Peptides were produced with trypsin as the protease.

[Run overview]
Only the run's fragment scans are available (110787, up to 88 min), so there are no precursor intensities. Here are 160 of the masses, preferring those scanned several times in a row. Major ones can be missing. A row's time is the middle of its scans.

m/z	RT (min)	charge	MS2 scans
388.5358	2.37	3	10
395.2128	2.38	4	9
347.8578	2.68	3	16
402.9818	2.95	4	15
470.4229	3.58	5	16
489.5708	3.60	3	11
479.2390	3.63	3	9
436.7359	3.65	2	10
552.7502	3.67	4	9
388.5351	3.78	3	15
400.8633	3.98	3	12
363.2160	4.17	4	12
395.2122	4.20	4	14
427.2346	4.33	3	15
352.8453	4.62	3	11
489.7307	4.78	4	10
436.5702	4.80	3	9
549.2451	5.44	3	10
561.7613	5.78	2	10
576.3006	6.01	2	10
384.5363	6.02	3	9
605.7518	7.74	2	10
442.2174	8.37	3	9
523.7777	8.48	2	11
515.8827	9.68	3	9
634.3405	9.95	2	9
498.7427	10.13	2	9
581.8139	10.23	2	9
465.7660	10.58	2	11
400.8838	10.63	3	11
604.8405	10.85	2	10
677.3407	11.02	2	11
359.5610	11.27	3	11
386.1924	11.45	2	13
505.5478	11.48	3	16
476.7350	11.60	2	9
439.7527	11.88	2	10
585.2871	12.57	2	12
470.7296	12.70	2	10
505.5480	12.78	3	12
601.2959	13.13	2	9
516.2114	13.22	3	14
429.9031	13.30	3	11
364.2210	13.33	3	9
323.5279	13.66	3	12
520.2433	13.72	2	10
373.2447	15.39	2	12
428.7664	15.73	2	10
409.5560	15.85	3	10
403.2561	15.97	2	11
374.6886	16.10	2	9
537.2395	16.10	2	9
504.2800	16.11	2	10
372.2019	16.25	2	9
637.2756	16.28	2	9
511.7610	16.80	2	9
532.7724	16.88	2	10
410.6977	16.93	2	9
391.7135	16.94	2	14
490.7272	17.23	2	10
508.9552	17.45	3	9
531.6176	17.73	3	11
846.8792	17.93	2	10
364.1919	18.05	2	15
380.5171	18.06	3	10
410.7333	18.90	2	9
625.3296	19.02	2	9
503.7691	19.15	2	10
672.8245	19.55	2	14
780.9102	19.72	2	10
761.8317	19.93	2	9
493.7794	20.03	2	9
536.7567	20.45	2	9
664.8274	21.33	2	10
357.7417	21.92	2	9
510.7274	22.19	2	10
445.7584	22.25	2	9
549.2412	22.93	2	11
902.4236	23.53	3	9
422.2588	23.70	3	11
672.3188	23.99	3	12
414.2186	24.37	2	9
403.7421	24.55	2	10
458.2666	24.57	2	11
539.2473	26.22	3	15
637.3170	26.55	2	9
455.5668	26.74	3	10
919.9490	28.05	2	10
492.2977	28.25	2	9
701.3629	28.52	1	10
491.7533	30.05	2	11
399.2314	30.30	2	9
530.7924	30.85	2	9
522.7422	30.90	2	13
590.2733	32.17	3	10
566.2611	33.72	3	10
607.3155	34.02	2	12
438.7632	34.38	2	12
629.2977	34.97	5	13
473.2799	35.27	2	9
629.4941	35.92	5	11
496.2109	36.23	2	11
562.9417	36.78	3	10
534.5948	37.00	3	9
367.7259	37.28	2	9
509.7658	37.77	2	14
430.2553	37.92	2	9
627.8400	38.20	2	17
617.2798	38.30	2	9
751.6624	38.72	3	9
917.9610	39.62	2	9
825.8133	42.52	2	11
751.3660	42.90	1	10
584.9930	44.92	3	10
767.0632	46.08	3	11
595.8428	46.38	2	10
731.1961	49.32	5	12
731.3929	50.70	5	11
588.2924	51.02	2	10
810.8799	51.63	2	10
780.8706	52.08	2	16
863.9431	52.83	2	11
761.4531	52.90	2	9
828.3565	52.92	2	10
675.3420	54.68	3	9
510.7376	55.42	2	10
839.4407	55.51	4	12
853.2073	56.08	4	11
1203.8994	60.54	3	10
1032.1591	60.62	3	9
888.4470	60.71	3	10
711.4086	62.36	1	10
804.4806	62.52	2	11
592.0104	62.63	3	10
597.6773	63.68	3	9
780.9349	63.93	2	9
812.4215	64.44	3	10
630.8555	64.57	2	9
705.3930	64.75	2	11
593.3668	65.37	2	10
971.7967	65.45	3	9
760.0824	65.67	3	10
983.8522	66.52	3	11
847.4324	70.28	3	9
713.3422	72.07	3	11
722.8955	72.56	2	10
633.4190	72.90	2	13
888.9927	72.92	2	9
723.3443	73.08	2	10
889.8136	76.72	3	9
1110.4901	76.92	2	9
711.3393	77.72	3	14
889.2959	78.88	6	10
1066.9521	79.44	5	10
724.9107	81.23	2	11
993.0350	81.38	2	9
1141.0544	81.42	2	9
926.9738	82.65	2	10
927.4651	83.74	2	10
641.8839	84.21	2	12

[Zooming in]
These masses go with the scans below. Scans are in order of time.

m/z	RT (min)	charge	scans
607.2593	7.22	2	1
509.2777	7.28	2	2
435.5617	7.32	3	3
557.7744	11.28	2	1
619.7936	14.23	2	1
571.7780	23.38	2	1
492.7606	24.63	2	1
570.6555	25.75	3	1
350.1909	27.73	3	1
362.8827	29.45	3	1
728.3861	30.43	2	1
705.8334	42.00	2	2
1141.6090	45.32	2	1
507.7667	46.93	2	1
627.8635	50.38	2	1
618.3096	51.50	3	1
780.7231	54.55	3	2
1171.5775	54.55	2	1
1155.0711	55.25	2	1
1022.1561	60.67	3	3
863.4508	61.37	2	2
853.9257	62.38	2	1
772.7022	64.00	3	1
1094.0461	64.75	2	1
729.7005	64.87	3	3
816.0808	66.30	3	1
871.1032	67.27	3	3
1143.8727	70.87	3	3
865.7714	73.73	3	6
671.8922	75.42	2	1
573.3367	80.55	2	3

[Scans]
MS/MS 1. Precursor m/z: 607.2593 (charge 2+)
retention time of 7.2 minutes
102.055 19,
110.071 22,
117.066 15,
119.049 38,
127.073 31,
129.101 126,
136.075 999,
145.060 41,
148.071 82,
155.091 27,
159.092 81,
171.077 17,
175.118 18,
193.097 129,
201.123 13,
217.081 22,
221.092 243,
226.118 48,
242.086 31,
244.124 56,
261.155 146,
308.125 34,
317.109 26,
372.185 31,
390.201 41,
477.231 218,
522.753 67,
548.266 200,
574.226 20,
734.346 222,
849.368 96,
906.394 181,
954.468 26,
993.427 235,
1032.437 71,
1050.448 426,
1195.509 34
Possible sequences: {"YGSGDWASENK": "99%"}
Interpreted peaks:
- 102.06: immonium E
- 117.07: internal-GS-CO
- 129.10: y1-H2O
- 136.08: immonium Y
- 145.06: internal-GS
- 159.09: immonium W
- 193.10: a2
- 217.08: internal-SE
- 221.09: b2
- 261.16: y2
- 308.13: b3
- 317.11: internal-GSGD
- 372.19: y3-H2O
- 390.20: y3
- 477.23: y4
- 548.27: y5
- 734.35: y6
- 849.37: y7
- 906.39: y8
- 993.43: y9
- 1032.44: y10-H2O
- 1050.45: y10

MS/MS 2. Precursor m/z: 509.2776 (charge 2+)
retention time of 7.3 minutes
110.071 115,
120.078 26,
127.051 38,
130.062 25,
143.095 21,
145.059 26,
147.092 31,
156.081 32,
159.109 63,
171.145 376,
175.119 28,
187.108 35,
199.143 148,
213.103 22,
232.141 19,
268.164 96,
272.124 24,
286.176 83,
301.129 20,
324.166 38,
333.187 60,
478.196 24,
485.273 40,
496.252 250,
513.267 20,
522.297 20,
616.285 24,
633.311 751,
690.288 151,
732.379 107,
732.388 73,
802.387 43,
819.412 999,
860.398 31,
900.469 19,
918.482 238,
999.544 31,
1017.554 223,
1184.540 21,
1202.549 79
Possible sequences: {"VVSVHYTGR": "99%"}
Interpreted peaks:
- 110.07: immonium H
- 175.12: y1
- 187.11: internal-VS
- 199.14: b2
- 232.14: y2
- 268.16: b3-H2O
- 286.18: b3
- 301.13: internal-HY
- 324.17: internal-SVH
- 333.19: y3
- 496.25: y4
- 616.29: y5-NH3
- 633.31: y5
- 732.38: y6
- 802.39: y7-NH3
- 819.41: y7
- 900.47: y8-H2O
- 918.48: y8
- 1017.55: precursor

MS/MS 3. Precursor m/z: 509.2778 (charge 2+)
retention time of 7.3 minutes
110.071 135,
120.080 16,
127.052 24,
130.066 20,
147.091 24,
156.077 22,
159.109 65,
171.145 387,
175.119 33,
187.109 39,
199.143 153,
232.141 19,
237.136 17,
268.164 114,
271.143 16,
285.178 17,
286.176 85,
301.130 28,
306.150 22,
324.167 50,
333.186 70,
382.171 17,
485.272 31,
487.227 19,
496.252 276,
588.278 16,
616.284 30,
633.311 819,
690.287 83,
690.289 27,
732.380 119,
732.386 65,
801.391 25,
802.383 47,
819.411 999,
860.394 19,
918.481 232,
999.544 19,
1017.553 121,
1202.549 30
The same precursor as scan 2 and at about the same time. Shared peaks include that scan's y1, y2, y3, y4, y5, y6, y7 and y8.
Possible sequences: {"VVSVHYTGR": "99%"}
Interpreted peaks:
- 110.07: immonium H
- 175.12: y1
- 187.11: internal-VS
- 199.14: b2
- 232.14: y2
- 237.14: internal-VH
- 268.16: b3-H2O
- 286.18: b3
- 301.13: internal-HY
- 324.17: internal-SVH
- 333.19: y3
- 487.23: internal-SVHY
- 496.25: y4
- 616.28: y5-NH3
- 633.31: y5
- 732.38: y6
- 802.38: y7-NH3
- 819.41: y7
- 918.48: y8
- 1017.55: precursor

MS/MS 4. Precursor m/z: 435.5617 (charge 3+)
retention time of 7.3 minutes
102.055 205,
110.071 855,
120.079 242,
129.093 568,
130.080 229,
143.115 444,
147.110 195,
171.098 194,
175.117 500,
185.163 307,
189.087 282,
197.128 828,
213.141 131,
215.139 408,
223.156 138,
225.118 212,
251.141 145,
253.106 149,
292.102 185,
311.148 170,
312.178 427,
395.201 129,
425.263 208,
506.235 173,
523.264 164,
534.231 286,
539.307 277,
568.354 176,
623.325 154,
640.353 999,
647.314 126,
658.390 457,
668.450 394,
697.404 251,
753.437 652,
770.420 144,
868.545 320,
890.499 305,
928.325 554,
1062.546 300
Possible sequences: {"ELGDHITNLHR": "99%"}
Interpreted peaks:
- 102.06: a1
- 110.07: immonium H
- 175.12: y1
- 215.14: a2
- 312.18: y2
- 425.26: y3
- 523.26: y9-NH3²⁺
- 534.23: b5-H2O
- 539.31: y4
- 623.33: y5-NH3
- 640.35: y5
- 647.31: b6-H2O
- 753.44: y6
- 890.50: y7
- 1062.55: y9

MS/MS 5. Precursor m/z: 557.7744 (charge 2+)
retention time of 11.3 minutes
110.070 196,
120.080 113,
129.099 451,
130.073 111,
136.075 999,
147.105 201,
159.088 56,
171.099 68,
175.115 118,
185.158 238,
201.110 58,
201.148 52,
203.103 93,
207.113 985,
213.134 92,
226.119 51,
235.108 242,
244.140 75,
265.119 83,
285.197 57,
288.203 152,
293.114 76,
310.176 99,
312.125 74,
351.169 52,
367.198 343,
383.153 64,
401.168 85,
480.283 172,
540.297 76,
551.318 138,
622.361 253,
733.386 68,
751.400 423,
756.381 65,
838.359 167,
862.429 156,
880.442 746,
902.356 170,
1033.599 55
Possible sequences: {"AYEEAAIGYK": "99%"}
Interpreted peaks:
- 136.08: immonium Y
- 207.11: a2
- 235.11: b2
- 265.12: internal-YE-CO
- 293.11: internal-YE
- 310.18: y2
- 367.20: y3
- 401.17: internal-EEAA
- 480.28: y4
- 551.32: y5
- 622.36: y6
- 733.39: y7-H2O
- 751.40: y7
- 862.43: y8-H2O
- 880.44: y8

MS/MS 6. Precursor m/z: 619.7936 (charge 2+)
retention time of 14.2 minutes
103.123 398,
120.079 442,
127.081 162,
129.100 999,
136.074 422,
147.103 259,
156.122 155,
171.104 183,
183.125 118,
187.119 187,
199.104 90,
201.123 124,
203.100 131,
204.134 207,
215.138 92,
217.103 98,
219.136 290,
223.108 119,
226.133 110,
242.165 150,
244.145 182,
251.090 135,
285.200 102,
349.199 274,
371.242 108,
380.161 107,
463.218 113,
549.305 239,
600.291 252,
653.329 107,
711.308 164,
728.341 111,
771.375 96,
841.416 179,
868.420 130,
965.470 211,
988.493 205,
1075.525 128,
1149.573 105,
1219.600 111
Possible sequences: {"YSFIQHGSDGK": "99%"}
Interpreted peaks:
- 120.08: immonium F
- 136.07: immonium Y
- 204.13: y2
- 223.11: a2
- 380.16: b3-H2O
- 463.22: y5
- 711.31: y7-NH3
- 728.34: y7
- 841.42: y8
- 988.49: y9
- 1075.53: y10

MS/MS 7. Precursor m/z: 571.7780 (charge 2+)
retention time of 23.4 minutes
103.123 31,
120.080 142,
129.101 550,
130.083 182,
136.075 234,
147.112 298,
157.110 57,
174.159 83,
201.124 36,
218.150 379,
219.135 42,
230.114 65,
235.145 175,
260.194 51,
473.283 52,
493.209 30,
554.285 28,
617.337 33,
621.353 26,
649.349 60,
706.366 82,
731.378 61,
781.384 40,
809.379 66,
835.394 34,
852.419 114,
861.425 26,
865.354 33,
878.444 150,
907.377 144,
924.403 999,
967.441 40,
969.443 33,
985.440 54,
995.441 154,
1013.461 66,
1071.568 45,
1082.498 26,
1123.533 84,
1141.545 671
Possible sequences: {"RPTFFGCDAK at M+1": "99%"}
Interpreted peaks:
- 120.08: immonium F
- 129.10: y1-H2O
- 147.11: y1
- 201.12: y2-NH3
- 218.15: y2
- 493.21: y5
- 621.35: a5
- 649.35: b5
- 706.37: b6
- 781.38: a7
- 809.38: b7
- 907.38: b8-NH3
- 924.40: b8
- 967.44: y9-H2O
- 985.44: y9
- 995.44: b9
- 1141.55: precursor

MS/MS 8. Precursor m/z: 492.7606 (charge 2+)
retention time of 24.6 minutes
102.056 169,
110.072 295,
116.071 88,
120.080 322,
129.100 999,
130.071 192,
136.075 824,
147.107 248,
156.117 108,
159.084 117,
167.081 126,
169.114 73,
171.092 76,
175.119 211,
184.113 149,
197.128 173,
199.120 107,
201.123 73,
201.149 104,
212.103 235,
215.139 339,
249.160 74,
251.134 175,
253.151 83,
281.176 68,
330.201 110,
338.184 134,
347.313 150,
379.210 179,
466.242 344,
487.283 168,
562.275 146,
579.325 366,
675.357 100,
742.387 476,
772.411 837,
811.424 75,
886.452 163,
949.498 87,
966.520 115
Possible sequences: {"ELYLQYR": "90%"}
Interpreted peaks:
- 102.06: a1
- 136.08: immonium Y
- 175.12: y1
- 215.14: a2
- 338.18: y2
- 466.24: y3
- 579.33: y4
- 742.39: y5

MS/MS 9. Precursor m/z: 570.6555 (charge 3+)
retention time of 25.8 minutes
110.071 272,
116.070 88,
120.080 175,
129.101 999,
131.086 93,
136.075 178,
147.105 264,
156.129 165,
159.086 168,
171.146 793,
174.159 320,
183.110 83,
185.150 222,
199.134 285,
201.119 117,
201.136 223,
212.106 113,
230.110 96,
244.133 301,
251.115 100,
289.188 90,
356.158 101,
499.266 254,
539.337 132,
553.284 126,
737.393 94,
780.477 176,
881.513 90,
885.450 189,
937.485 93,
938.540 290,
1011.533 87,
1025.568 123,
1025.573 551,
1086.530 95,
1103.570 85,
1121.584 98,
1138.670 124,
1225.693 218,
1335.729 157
Possible sequences: {"VVSAQSLSGTGALHIAAK": "90%"}
Interpreted peaks:
- 110.07: immonium H
- 129.10: y1-H2O
- 289.19: y3
- 539.34: y5
- 780.48: y8
- 881.51: y9
- 938.54: y10
- 1025.57: y11
- 1138.67: y12
- 1225.69: y13
- 1335.73: y14-H2O

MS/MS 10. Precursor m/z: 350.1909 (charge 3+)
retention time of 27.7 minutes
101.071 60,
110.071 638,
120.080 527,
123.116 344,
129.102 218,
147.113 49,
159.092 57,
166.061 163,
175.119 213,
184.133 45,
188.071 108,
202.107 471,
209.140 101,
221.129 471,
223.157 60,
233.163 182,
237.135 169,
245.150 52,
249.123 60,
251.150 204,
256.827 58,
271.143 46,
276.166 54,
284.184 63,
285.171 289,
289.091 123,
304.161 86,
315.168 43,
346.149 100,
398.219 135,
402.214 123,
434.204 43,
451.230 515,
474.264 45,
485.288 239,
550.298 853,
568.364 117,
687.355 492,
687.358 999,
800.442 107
Possible sequences: {"TFIHVFER": "99%"}
Interpreted peaks:
- 110.07: immonium H
- 120.08: immonium F
- 175.12: y1
- 209.14: internal-HV-CO
- 221.13: a2
- 223.16: internal-IH-CO
- 237.14: internal-HV
- 249.12: b2
- 251.15: internal-IH
- 304.16: y2
- 398.22: internal-FIH
- 434.20: y3-NH3
- 451.23: y3
- 474.26: y7²⁺
- 550.30: y4
- 687.36: y5
- 800.44: y6

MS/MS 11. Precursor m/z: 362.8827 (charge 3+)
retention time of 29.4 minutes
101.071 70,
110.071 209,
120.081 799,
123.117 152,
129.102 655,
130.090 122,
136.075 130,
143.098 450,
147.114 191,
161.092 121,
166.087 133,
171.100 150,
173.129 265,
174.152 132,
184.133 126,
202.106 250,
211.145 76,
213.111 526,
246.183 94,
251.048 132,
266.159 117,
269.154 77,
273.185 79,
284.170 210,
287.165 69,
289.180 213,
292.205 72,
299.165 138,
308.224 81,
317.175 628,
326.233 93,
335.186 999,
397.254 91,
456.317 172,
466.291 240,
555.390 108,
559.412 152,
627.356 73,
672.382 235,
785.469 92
Possible sequences: {"ITSLFQIHK": "98%"}
Interpreted peaks:
- 101.07: immonium Q
- 110.07: immonium H
- 120.08: immonium F
- 129.10: y1-H2O
- 147.11: y1
- 266.16: y2-H2O
- 284.17: y2
- 397.25: y3
- 672.38: y5
- 785.47: y6

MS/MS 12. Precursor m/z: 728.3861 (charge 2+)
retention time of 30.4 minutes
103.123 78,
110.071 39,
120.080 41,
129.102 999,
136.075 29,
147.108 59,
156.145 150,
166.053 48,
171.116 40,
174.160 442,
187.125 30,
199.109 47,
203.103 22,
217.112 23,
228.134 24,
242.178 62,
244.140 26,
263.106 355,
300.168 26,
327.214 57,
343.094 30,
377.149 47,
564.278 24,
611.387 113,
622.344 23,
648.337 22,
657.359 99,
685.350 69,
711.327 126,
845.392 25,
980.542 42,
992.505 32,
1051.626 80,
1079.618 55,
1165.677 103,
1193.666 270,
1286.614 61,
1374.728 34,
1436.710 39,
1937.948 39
Possible sequences: {"IRDLLPANSVNPM(ox)": "85%", "another sequence or form": "15%"}
Interpreted peaks:
- 166.05: y1
- 199.11: y2-CH4SO
- 263.11: y2
- 377.15: y3
- 611.39: b5
- 1051.63: a10
- 1079.62: b10
- 1165.68: a11
- 1193.67: b11

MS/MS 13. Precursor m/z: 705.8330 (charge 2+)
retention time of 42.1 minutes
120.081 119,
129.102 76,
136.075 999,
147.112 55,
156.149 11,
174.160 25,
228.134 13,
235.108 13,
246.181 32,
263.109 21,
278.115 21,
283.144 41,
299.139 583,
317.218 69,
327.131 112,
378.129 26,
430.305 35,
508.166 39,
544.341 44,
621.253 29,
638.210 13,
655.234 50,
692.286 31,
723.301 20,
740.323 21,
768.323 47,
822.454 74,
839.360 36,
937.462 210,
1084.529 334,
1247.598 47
Possible sequences: {"YYFDDYNIAVK": "99%"}
Interpreted peaks:
- 120.08: immonium F
- 129.10: y1-H2O
- 136.08: immonium Y
- 147.11: y1
- 228.13: internal-NI
- 246.18: y2
- 278.12: internal-YN
- 299.14: a2
- 317.22: y3
- 327.13: b2
- 378.13: internal-FDD
- 430.31: y4
- 508.17: internal-DDYN
- 544.34: y5
- 937.46: y8
- 1084.53: y9
- 1247.60: y10

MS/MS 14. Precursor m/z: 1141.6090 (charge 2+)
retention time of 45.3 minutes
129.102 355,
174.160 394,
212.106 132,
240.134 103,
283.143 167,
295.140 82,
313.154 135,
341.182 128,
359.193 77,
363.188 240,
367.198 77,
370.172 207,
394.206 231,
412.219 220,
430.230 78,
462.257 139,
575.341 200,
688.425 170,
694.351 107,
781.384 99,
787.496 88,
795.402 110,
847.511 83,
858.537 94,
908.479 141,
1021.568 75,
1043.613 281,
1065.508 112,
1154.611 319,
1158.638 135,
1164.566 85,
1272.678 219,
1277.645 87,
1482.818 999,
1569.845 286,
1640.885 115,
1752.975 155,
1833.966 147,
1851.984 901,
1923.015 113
Possible sequences: {"GTVTAPNASPINDGGAAVILVSEK at M+1": "99%"}
Interpreted peaks:
- 129.10: y1-H2O
- 240.13: b3-H2O
- 283.14: internal-APN
- 341.18: b4-H2O
- 359.19: b4
- 363.19: y3
- 370.17: internal-PNAS
- 412.22: b5-H2O
- 430.23: b5
- 462.26: y4
- 575.34: y5
- 688.43: y6
- 694.35: b8-H2O
- 781.38: b9-H2O
- 787.50: y7
- 858.54: y8
- 1043.61: y11
- 1158.64: y12
- 1272.68: y13
- 1482.82: y15
- 1569.85: y16
- 1640.89: y17
- 1833.97: y19-H2O
- 1851.98: y19
- 1923.02: y20

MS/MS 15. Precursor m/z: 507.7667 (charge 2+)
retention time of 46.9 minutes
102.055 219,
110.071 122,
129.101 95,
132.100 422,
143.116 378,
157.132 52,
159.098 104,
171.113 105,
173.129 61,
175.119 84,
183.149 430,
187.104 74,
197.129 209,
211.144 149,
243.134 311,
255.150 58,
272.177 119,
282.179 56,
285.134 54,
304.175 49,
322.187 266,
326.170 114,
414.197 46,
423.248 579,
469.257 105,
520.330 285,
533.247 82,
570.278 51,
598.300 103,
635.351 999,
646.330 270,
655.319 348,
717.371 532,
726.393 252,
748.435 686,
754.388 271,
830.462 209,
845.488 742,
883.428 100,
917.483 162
Possible sequences: {"ALHFEGVEI": "99%"}
Interpreted peaks:
- 102.06: immonium E
- 110.07: immonium H
- 132.10: y1
- 157.13: a2
- 243.13: y2-H2O
- 304.18: b3-H2O
- 322.19: b3
- 469.26: b4
- 598.30: b5
- 655.32: b6
- 726.39: a7
- 754.39: b7
- 883.43: b8

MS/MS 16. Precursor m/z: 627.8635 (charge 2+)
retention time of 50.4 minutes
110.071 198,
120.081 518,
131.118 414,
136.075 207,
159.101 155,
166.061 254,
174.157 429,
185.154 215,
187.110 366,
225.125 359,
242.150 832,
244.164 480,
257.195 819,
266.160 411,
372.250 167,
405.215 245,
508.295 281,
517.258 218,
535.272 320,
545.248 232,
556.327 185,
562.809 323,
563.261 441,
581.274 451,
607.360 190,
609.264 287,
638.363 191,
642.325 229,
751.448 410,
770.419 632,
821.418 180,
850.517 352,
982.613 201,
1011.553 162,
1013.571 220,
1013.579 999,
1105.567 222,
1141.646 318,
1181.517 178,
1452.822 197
Possible sequences: {"IQYVLEHKPK": "99%"}
Interpreted peaks:
- 110.07: immonium H
- 136.08: immonium Y
- 225.13: b2-NH3
- 242.15: b2
- 244.16: y2
- 405.22: b3
- 562.81: y9-NH3²⁺
- 638.36: y5
- 751.45: y6
- 850.52: y7
- 1011.55: b8
- 1013.58: y8
- 1141.65: y9

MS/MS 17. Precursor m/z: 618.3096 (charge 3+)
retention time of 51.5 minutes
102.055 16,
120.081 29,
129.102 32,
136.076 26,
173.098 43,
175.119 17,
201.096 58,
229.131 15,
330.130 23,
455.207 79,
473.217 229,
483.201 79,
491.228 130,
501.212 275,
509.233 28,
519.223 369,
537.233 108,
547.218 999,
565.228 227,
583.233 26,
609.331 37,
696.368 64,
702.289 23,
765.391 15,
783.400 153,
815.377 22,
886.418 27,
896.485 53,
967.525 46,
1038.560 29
Possible sequences: {"AEEVASDIAALSSYGTIR": "90%"}
Interpreted peaks:
- 102.06: immonium E
- 136.08: immonium Y
- 175.12: y1
- 330.13: b3
- 609.33: y5
- 696.37: y6
- 702.29: b7
- 765.39: y7-H2O
- 783.40: y7
- 815.38: b8
- 886.42: b9
- 896.49: y8
- 967.53: y9
- 1038.56: y10

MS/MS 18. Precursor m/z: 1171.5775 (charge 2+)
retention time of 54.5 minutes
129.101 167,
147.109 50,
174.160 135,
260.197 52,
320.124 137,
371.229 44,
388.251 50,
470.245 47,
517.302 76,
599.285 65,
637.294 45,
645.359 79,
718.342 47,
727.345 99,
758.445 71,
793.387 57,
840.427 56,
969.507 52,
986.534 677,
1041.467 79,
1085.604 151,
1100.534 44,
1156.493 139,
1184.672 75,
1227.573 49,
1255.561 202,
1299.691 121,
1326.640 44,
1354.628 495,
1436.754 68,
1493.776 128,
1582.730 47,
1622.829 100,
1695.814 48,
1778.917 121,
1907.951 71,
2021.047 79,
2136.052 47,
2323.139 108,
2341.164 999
Possible sequences: {"GFDIEGVEGHDVVPMLQEQIK at M+2": "99%"}
Interpreted peaks:
- 260.20: y2
- 320.12: b3
- 371.23: y3-NH3
- 388.25: y3
- 470.25: internal-PMLQ
- 517.30: y4
- 599.29: internal-PMLQE
- 645.36: y5
- 718.34: b7
- 727.35: internal-PMLQEQ
- 758.45: y6
- 969.51: y8-NH3
- 986.53: y8
- 1041.47: b10
- 1085.60: y9
- 1156.49: b11
- 1184.67: y10
- 1227.57: a12
- 1255.56: b12
- 1299.69: y11
- 1326.64: a13
- 1354.63: b13
- 1436.75: y12
- 1493.78: y13
- 1582.73: b15
- 1622.83: y14
- 1695.81: b16
- 1778.92: y16
- 1907.95: y17
- 2021.05: y18
- 2136.05: y19

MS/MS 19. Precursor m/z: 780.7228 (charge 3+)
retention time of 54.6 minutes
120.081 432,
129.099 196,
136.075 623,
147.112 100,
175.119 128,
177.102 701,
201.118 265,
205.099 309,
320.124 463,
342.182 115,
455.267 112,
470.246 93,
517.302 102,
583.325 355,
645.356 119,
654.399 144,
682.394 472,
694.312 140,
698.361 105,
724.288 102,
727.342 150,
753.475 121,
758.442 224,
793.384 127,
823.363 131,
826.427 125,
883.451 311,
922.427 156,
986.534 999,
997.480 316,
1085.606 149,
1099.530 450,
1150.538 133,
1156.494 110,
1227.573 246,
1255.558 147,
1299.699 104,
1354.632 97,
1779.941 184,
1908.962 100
Possible sequences: {"GFDIEGVEGHDVVPMLQEQIK": "99%"}
Interpreted peaks:
- 120.08: immonium F
- 147.11: y1
- 177.10: a2
- 205.10: b2
- 320.12: b3
- 342.18: internal-PML
- 470.25: internal-PMLQ
- 517.30: y4
- 645.36: y5
- 727.34: internal-PMLQEQ
- 758.44: y6
- 986.53: y8
- 1085.61: y9
- 1156.49: b11
- 1227.57: a12
- 1255.56: b12
- 1299.70: y11
- 1354.63: b13

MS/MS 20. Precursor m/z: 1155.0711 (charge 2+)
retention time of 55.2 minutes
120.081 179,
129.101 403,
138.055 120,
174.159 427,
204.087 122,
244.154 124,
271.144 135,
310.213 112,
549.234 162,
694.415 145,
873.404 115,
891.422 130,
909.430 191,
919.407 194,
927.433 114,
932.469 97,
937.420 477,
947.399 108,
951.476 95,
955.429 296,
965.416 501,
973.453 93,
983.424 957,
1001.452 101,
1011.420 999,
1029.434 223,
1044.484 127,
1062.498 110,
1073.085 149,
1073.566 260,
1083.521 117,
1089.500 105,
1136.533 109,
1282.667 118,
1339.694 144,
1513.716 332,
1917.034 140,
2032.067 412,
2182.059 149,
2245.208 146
Possible sequences: {"VPIVAVDVPSGWDVDN(deam)GPVDEK at M+1": "50%", "another sequence or form": "50%"}
Interpreted peaks:
- 129.10: y1-H2O
- 310.21: b3
- 694.42: b7
- 955.43: y9-H2O
- 973.45: y9

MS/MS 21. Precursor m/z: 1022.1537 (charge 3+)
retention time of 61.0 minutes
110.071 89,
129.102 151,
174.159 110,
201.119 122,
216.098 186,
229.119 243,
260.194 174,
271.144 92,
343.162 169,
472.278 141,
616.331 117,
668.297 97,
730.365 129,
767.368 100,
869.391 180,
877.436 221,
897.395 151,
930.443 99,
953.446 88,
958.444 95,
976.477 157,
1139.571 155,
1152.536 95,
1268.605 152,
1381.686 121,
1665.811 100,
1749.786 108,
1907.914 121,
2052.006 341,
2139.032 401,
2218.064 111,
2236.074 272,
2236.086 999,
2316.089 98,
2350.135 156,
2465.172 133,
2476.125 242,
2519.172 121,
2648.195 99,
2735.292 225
Possible sequences: {"SGALSENDNLVTLHDVMDAQWVYDNTR at M+1": "90%"}
Interpreted peaks:
- 110.07: immonium H
- 216.10: b3
- 668.30: y5
- 767.37: y6
- 953.45: y7
- 1152.54: y9
- 1665.81: b16
- 1749.79: y14
- 2519.17: y21
- 2648.20: y22

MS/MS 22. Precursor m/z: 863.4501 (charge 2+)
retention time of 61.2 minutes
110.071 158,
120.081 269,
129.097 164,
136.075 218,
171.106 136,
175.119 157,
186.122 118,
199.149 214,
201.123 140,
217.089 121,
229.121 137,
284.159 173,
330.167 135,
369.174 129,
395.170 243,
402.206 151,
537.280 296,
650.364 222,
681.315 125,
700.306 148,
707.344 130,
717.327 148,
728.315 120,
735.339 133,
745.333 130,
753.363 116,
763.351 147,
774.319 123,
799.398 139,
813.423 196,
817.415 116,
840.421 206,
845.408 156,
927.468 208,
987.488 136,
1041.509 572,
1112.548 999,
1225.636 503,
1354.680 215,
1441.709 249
Possible sequences: {"LGLSELANNYLTFNR at M+1": "99%"}
Interpreted peaks:
- 120.08: immonium F
- 136.08: immonium Y
- 175.12: y1
- 201.12: internal-LS
- 330.17: internal-LSE
- 537.28: y4
- 650.36: y5
- 813.42: y6
- 927.47: y7
- 1041.51: y8
- 1112.55: y9
- 1225.64: y10
- 1354.68: y11
- 1441.71: y12

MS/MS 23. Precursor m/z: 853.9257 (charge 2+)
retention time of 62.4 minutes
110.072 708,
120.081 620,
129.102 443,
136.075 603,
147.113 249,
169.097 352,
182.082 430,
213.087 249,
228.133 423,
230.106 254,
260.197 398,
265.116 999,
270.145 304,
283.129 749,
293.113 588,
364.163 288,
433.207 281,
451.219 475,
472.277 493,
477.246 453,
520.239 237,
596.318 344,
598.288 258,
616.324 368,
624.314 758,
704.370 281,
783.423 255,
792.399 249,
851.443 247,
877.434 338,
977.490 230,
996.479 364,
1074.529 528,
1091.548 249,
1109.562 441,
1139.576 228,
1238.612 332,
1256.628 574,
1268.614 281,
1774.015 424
Possible sequences: {"EYLNLPEHIFPATY": "98%"}
Interpreted peaks:
- 110.07: immonium H
- 120.08: immonium F
- 136.08: immonium Y
- 169.10: internal-PA
- 182.08: y1
- 228.13: internal-LN
- 265.12: a2
- 270.15: internal-PAT
- 283.13: y2
- 293.11: b2
- 364.16: internal-PEH
- 433.21: y4-H2O
- 451.22: y4
- 477.25: internal-LPEH
- 520.24: b4
- 598.29: y5
- 624.31: internal-PEHIF
- 996.48: b8
- 1074.53: y9
- 1091.55: b9-H2O
- 1109.56: b9
- 1238.61: b10-H2O
- 1256.63: b10

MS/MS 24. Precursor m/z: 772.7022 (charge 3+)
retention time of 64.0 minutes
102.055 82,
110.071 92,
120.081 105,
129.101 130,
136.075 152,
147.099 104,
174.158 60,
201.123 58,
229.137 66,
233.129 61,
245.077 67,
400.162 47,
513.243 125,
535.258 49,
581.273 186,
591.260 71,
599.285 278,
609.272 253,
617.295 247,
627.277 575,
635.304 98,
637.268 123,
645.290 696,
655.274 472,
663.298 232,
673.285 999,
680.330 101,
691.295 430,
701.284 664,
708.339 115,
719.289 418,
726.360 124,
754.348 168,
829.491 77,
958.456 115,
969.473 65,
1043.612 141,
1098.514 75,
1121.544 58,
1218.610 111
Possible sequences: {"HDFIIVEDEPYYFLQMEK": "90%"}
Interpreted peaks:
- 102.06: immonium E
- 110.07: immonium H
- 120.08: immonium F
- 136.08: immonium Y
- 400.16: b3
- 513.24: b4
- 535.26: y4
- 958.46: y7
- 969.47: b8
- 1098.51: b9
- 1121.54: y8
- 1218.61: y9

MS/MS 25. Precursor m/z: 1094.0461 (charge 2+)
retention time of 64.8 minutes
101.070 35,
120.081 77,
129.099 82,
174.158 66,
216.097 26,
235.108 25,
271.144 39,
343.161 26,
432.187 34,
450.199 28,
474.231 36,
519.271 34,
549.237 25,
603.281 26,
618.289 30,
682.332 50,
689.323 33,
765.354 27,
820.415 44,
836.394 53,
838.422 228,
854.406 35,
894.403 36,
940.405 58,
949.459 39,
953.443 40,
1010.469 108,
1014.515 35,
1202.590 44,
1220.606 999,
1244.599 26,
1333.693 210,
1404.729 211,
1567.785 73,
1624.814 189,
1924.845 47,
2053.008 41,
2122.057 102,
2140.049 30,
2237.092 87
Possible sequences: {"FSQSLGYALPIGDGVYWASR": "99%"}
Interpreted peaks:
- 101.07: immonium Q
- 120.08: immonium F
- 216.10: internal-SQ
- 235.11: b2
- 343.16: internal-IGDG
- 432.19: b4-H2O
- 450.20: b4
- 519.27: y4
- 603.28: b6-NH3
- 682.33: y5
- 765.35: b7-H2O
- 820.42: y7-H2O
- 836.39: b8-H2O
- 838.42: y7
- 854.41: b8
- 953.44: y8
- 1010.47: y9
- 1202.59: y11-H2O
- 1220.61: y11
- 1333.69: y12
- 1404.73: y13
- 1567.79: y14
- 1624.81: y15

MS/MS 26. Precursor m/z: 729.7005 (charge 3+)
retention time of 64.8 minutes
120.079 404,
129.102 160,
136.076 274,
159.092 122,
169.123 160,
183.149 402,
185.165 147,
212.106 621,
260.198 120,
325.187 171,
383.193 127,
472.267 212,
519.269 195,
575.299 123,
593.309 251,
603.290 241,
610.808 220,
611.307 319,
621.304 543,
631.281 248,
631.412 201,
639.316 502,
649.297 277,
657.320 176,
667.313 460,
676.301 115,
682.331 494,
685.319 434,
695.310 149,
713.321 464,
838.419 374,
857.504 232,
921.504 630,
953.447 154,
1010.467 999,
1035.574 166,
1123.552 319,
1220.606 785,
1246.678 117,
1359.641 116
Same neutral mass as scan 25, in a different charge state and at about the same time. The peaks in common include that scan's y4, y5, y7, y8, y9 and y11.
Possible sequences: {"FSQSLGYALPIGDGVYWASR": "90%"}
Interpreted peaks:
- 120.08: immonium F
- 136.08: immonium Y
- 159.09: immonium W
- 383.19: internal-PIGD
- 519.27: y4
- 610.81: y11²⁺
- 611.31: y11²⁺ isotope
- 682.33: y5
- 838.42: y7
- 953.45: y8
- 1010.47: y9
- 1123.55: y10
- 1220.61: y11

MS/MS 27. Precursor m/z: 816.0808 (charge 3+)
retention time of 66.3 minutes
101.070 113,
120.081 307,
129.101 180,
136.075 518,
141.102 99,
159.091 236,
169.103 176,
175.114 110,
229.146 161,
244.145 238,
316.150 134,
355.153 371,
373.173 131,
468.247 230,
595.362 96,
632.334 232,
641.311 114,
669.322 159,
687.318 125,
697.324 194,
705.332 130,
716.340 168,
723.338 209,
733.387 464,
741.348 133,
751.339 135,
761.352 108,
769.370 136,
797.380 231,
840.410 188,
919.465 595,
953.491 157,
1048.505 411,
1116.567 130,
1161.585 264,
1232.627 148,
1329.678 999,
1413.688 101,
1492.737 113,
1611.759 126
Possible sequences: {"ISDVAPEQIYPALEWTNTLER at M+1": "90%", "ISDVPAEQIYPALEWTNTLER at M+1": "5%"}
Interpreted peaks (best match):
- 101.07: immonium Q
- 136.08: immonium Y
- 159.09: immonium W
- 316.15: b3
- 373.17: internal-SDVA
- 468.25: b5-H2O
- 632.33: y5
- 733.39: y6
- 840.41: b8
- 919.47: y7
- 953.49: b9
- 1048.51: y8
- 1116.57: b10
- 1161.59: y9
- 1232.63: y10
- 1329.68: y11
- 1492.74: y12

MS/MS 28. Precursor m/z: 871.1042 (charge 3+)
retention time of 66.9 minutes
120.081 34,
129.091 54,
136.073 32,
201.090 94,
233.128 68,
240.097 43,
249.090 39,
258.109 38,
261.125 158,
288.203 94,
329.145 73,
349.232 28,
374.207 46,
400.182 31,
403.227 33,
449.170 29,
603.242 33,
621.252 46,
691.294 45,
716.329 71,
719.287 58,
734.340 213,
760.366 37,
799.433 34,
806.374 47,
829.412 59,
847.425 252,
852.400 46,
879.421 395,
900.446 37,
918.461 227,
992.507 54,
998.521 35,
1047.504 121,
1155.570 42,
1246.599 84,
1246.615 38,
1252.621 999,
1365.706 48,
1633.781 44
Possible sequences: {"TM(ox)AETALIAEQAIPYIPTYDDLR": "99%"}
Interpreted peaks:
- 136.07: immonium Y
- 233.13: internal-PY-CO
- 240.10: internal-EQ-H2O
- 249.09: b2
- 258.11: internal-EQ
- 261.13: internal-PY
- 288.20: y2
- 329.15: internal-AEQ
- 374.21: internal-IPY
- 400.18: internal-AEQA
- 403.23: y3
- 449.17: b4
- 603.24: b6-H2O
- 621.25: b6
- 716.33: b7-H2O
- 734.34: b7
- 829.41: b8-H2O
- 847.43: b8
- 879.42: y7
- 900.45: b9-H2O
- 918.46: b9
- 992.51: y8
- 1047.50: b10
- 1155.57: y9
- 1246.60: b12
- 1246.62: y22-H2O²⁺
- 1252.62: y10
- 1365.71: y11

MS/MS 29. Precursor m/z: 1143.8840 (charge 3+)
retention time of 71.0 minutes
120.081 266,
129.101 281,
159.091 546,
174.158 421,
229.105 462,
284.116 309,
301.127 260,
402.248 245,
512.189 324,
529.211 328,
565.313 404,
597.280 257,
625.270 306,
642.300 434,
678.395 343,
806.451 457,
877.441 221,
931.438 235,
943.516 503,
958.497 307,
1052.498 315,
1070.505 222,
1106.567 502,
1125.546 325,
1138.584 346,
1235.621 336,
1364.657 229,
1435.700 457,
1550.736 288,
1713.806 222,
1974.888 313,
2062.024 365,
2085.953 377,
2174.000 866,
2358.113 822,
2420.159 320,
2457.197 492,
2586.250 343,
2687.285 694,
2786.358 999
Possible sequences: {"WNNNIVTEVALAQNFYDAEEYHQLYLNR at M+2": "99%"}
Interpreted peaks:
- 120.08: immonium F
- 159.09: immonium W
- 301.13: b2
- 402.25: y3
- 512.19: b4-NH3
- 529.21: b4
- 565.31: y4
- 625.27: b5-NH3
- 642.30: b5
- 678.40: y5
- 806.45: y6
- 943.52: y7
- 1052.50: b9-H2O
- 1106.57: y8
- 1235.62: y9
- 1364.66: y10
- 1435.70: y11
- 1550.74: y12
- 1713.81: y13
- 1974.89: y15
- 2085.95: y16-NH3
- 2174.00: y17
- 2358.11: y19
- 2457.20: y20
- 2586.25: y21
- 2687.29: y22
- 2786.36: y23

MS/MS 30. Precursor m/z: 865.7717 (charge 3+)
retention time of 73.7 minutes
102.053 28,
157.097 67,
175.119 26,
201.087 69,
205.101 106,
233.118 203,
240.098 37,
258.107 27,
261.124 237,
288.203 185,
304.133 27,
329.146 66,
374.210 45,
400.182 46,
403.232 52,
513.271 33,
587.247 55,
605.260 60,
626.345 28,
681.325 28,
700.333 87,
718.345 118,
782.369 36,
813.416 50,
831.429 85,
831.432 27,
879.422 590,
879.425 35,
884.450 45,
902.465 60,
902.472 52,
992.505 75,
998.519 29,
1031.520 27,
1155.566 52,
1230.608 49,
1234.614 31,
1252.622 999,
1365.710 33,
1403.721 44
Against scan 28, the neutral mass is about 16.00 Da lighter. Shared peaks include that scan's y2, y3, y7, y8, y9, y10 and y11. Shifted by that mass: that scan's b6 to 605.26, b7 to 718.35, b8 to 831.43, b9 to 902.47, b12 to 1230.61.
Possible sequences: {"TMAETALIAEQAIPYIPTYDDLR": "99%"}
Interpreted peaks:
- 175.12: y1
- 201.09: internal-AE
- 205.10: a2
- 240.10: internal-EQ-H2O
- 258.11: internal-EQ
- 261.12: internal-PY
- 288.20: y2
- 304.13: b3
- 329.15: internal-AEQ
- 374.21: internal-IPY
- 400.18: internal-AEQA
- 403.23: y3
- 587.25: b6-H2O
- 605.26: b6
- 681.33: y5
- 700.33: b7-H2O
- 718.35: b7
- 782.37: y6
- 813.42: b8-H2O
- 831.43: b8
- 879.42: y7
- 884.45: b9-H2O
- 902.47: b9
- 992.51: y8
- 1155.57: y9
- 1230.61: b12
- 1234.61: y10-H2O
- 1252.62: y10
- 1365.71: y11

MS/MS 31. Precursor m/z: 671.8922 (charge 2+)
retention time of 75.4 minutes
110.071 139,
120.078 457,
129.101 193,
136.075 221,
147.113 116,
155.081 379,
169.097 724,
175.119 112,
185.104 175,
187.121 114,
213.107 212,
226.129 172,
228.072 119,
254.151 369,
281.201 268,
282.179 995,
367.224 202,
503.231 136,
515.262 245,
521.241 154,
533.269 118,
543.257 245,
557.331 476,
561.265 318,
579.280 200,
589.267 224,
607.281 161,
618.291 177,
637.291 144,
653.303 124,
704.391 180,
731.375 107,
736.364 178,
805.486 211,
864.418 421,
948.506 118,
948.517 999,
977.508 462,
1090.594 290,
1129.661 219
Possible sequences: {"PALLPFFPEIAK": "99%"}
Interpreted peaks:
- 120.08: immonium F
- 129.10: y1-H2O
- 147.11: y1
- 169.10: b2
- 282.18: b3
- 521.24: internal-FFPE
- 557.33: y5
- 618.29: internal-PFFPE
- 704.39: y6
- 731.38: internal-PFFPEI
- 948.52: y8

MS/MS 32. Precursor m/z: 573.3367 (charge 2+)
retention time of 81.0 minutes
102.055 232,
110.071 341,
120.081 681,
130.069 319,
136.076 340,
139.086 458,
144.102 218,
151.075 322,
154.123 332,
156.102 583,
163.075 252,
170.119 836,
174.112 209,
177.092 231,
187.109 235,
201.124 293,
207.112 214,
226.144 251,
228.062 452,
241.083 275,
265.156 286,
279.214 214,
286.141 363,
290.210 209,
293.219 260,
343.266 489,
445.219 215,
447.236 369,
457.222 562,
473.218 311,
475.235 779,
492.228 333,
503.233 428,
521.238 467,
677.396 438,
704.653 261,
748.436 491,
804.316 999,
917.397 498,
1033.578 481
Possible sequences: unassigned

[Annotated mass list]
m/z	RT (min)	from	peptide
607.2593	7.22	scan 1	YGSGDWASENK
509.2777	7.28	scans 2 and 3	VVSVHYTGR
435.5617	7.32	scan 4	ELGDHITNLHR
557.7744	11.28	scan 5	AYEEAAIGYK
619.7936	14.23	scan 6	YSFIQHGSDGK
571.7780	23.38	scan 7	RPTFFGCDAK at M+1
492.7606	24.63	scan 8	ELYLQYR
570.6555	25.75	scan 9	VVSAQSLSGTGALHIAAK
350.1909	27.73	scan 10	TFIHVFER
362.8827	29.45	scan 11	ITSLFQIHK
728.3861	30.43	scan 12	IRDLLPANSVNPM(ox)
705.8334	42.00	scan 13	YYFDDYNIAVK
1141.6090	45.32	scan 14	GTVTAPNASPINDGGAAVILVSEK at M+1
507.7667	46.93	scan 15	ALHFEGVEI
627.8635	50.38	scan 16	IQYVLEHKPK
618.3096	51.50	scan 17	AEEVASDIAALSSYGTIR
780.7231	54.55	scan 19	GFDIEGVEGHDVVPMLQEQIK
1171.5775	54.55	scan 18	GFDIEGVEGHDVVPMLQEQIK at M+2
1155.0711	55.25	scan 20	VPIVAVDVPSGWDVDN(deam)GPVDEK at M+1 (uncertain)
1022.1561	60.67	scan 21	SGALSENDNLVTLHDVMDAQWVYDNTR at M+1
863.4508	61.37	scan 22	LGLSELANNYLTFNR at M+1
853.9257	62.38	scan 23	EYLNLPEHIFPATY
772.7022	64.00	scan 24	HDFIIVEDEPYYFLQMEK
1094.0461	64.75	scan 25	FSQSLGYALPIGDGVYWASR
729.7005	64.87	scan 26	FSQSLGYALPIGDGVYWASR
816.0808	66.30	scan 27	ISDVAPEQIYPALEWTNTLER at M+1
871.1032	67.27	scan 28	TM(ox)AETALIAEQAIPYIPTYDDLR
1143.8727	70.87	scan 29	WNNNIVTEVALAQNFYDAEEYHQLYLNR at M+2
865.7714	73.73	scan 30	TMAETALIAEQAIPYIPTYDDLR
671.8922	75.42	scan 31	PALLPFFPEIAK
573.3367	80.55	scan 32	unassigned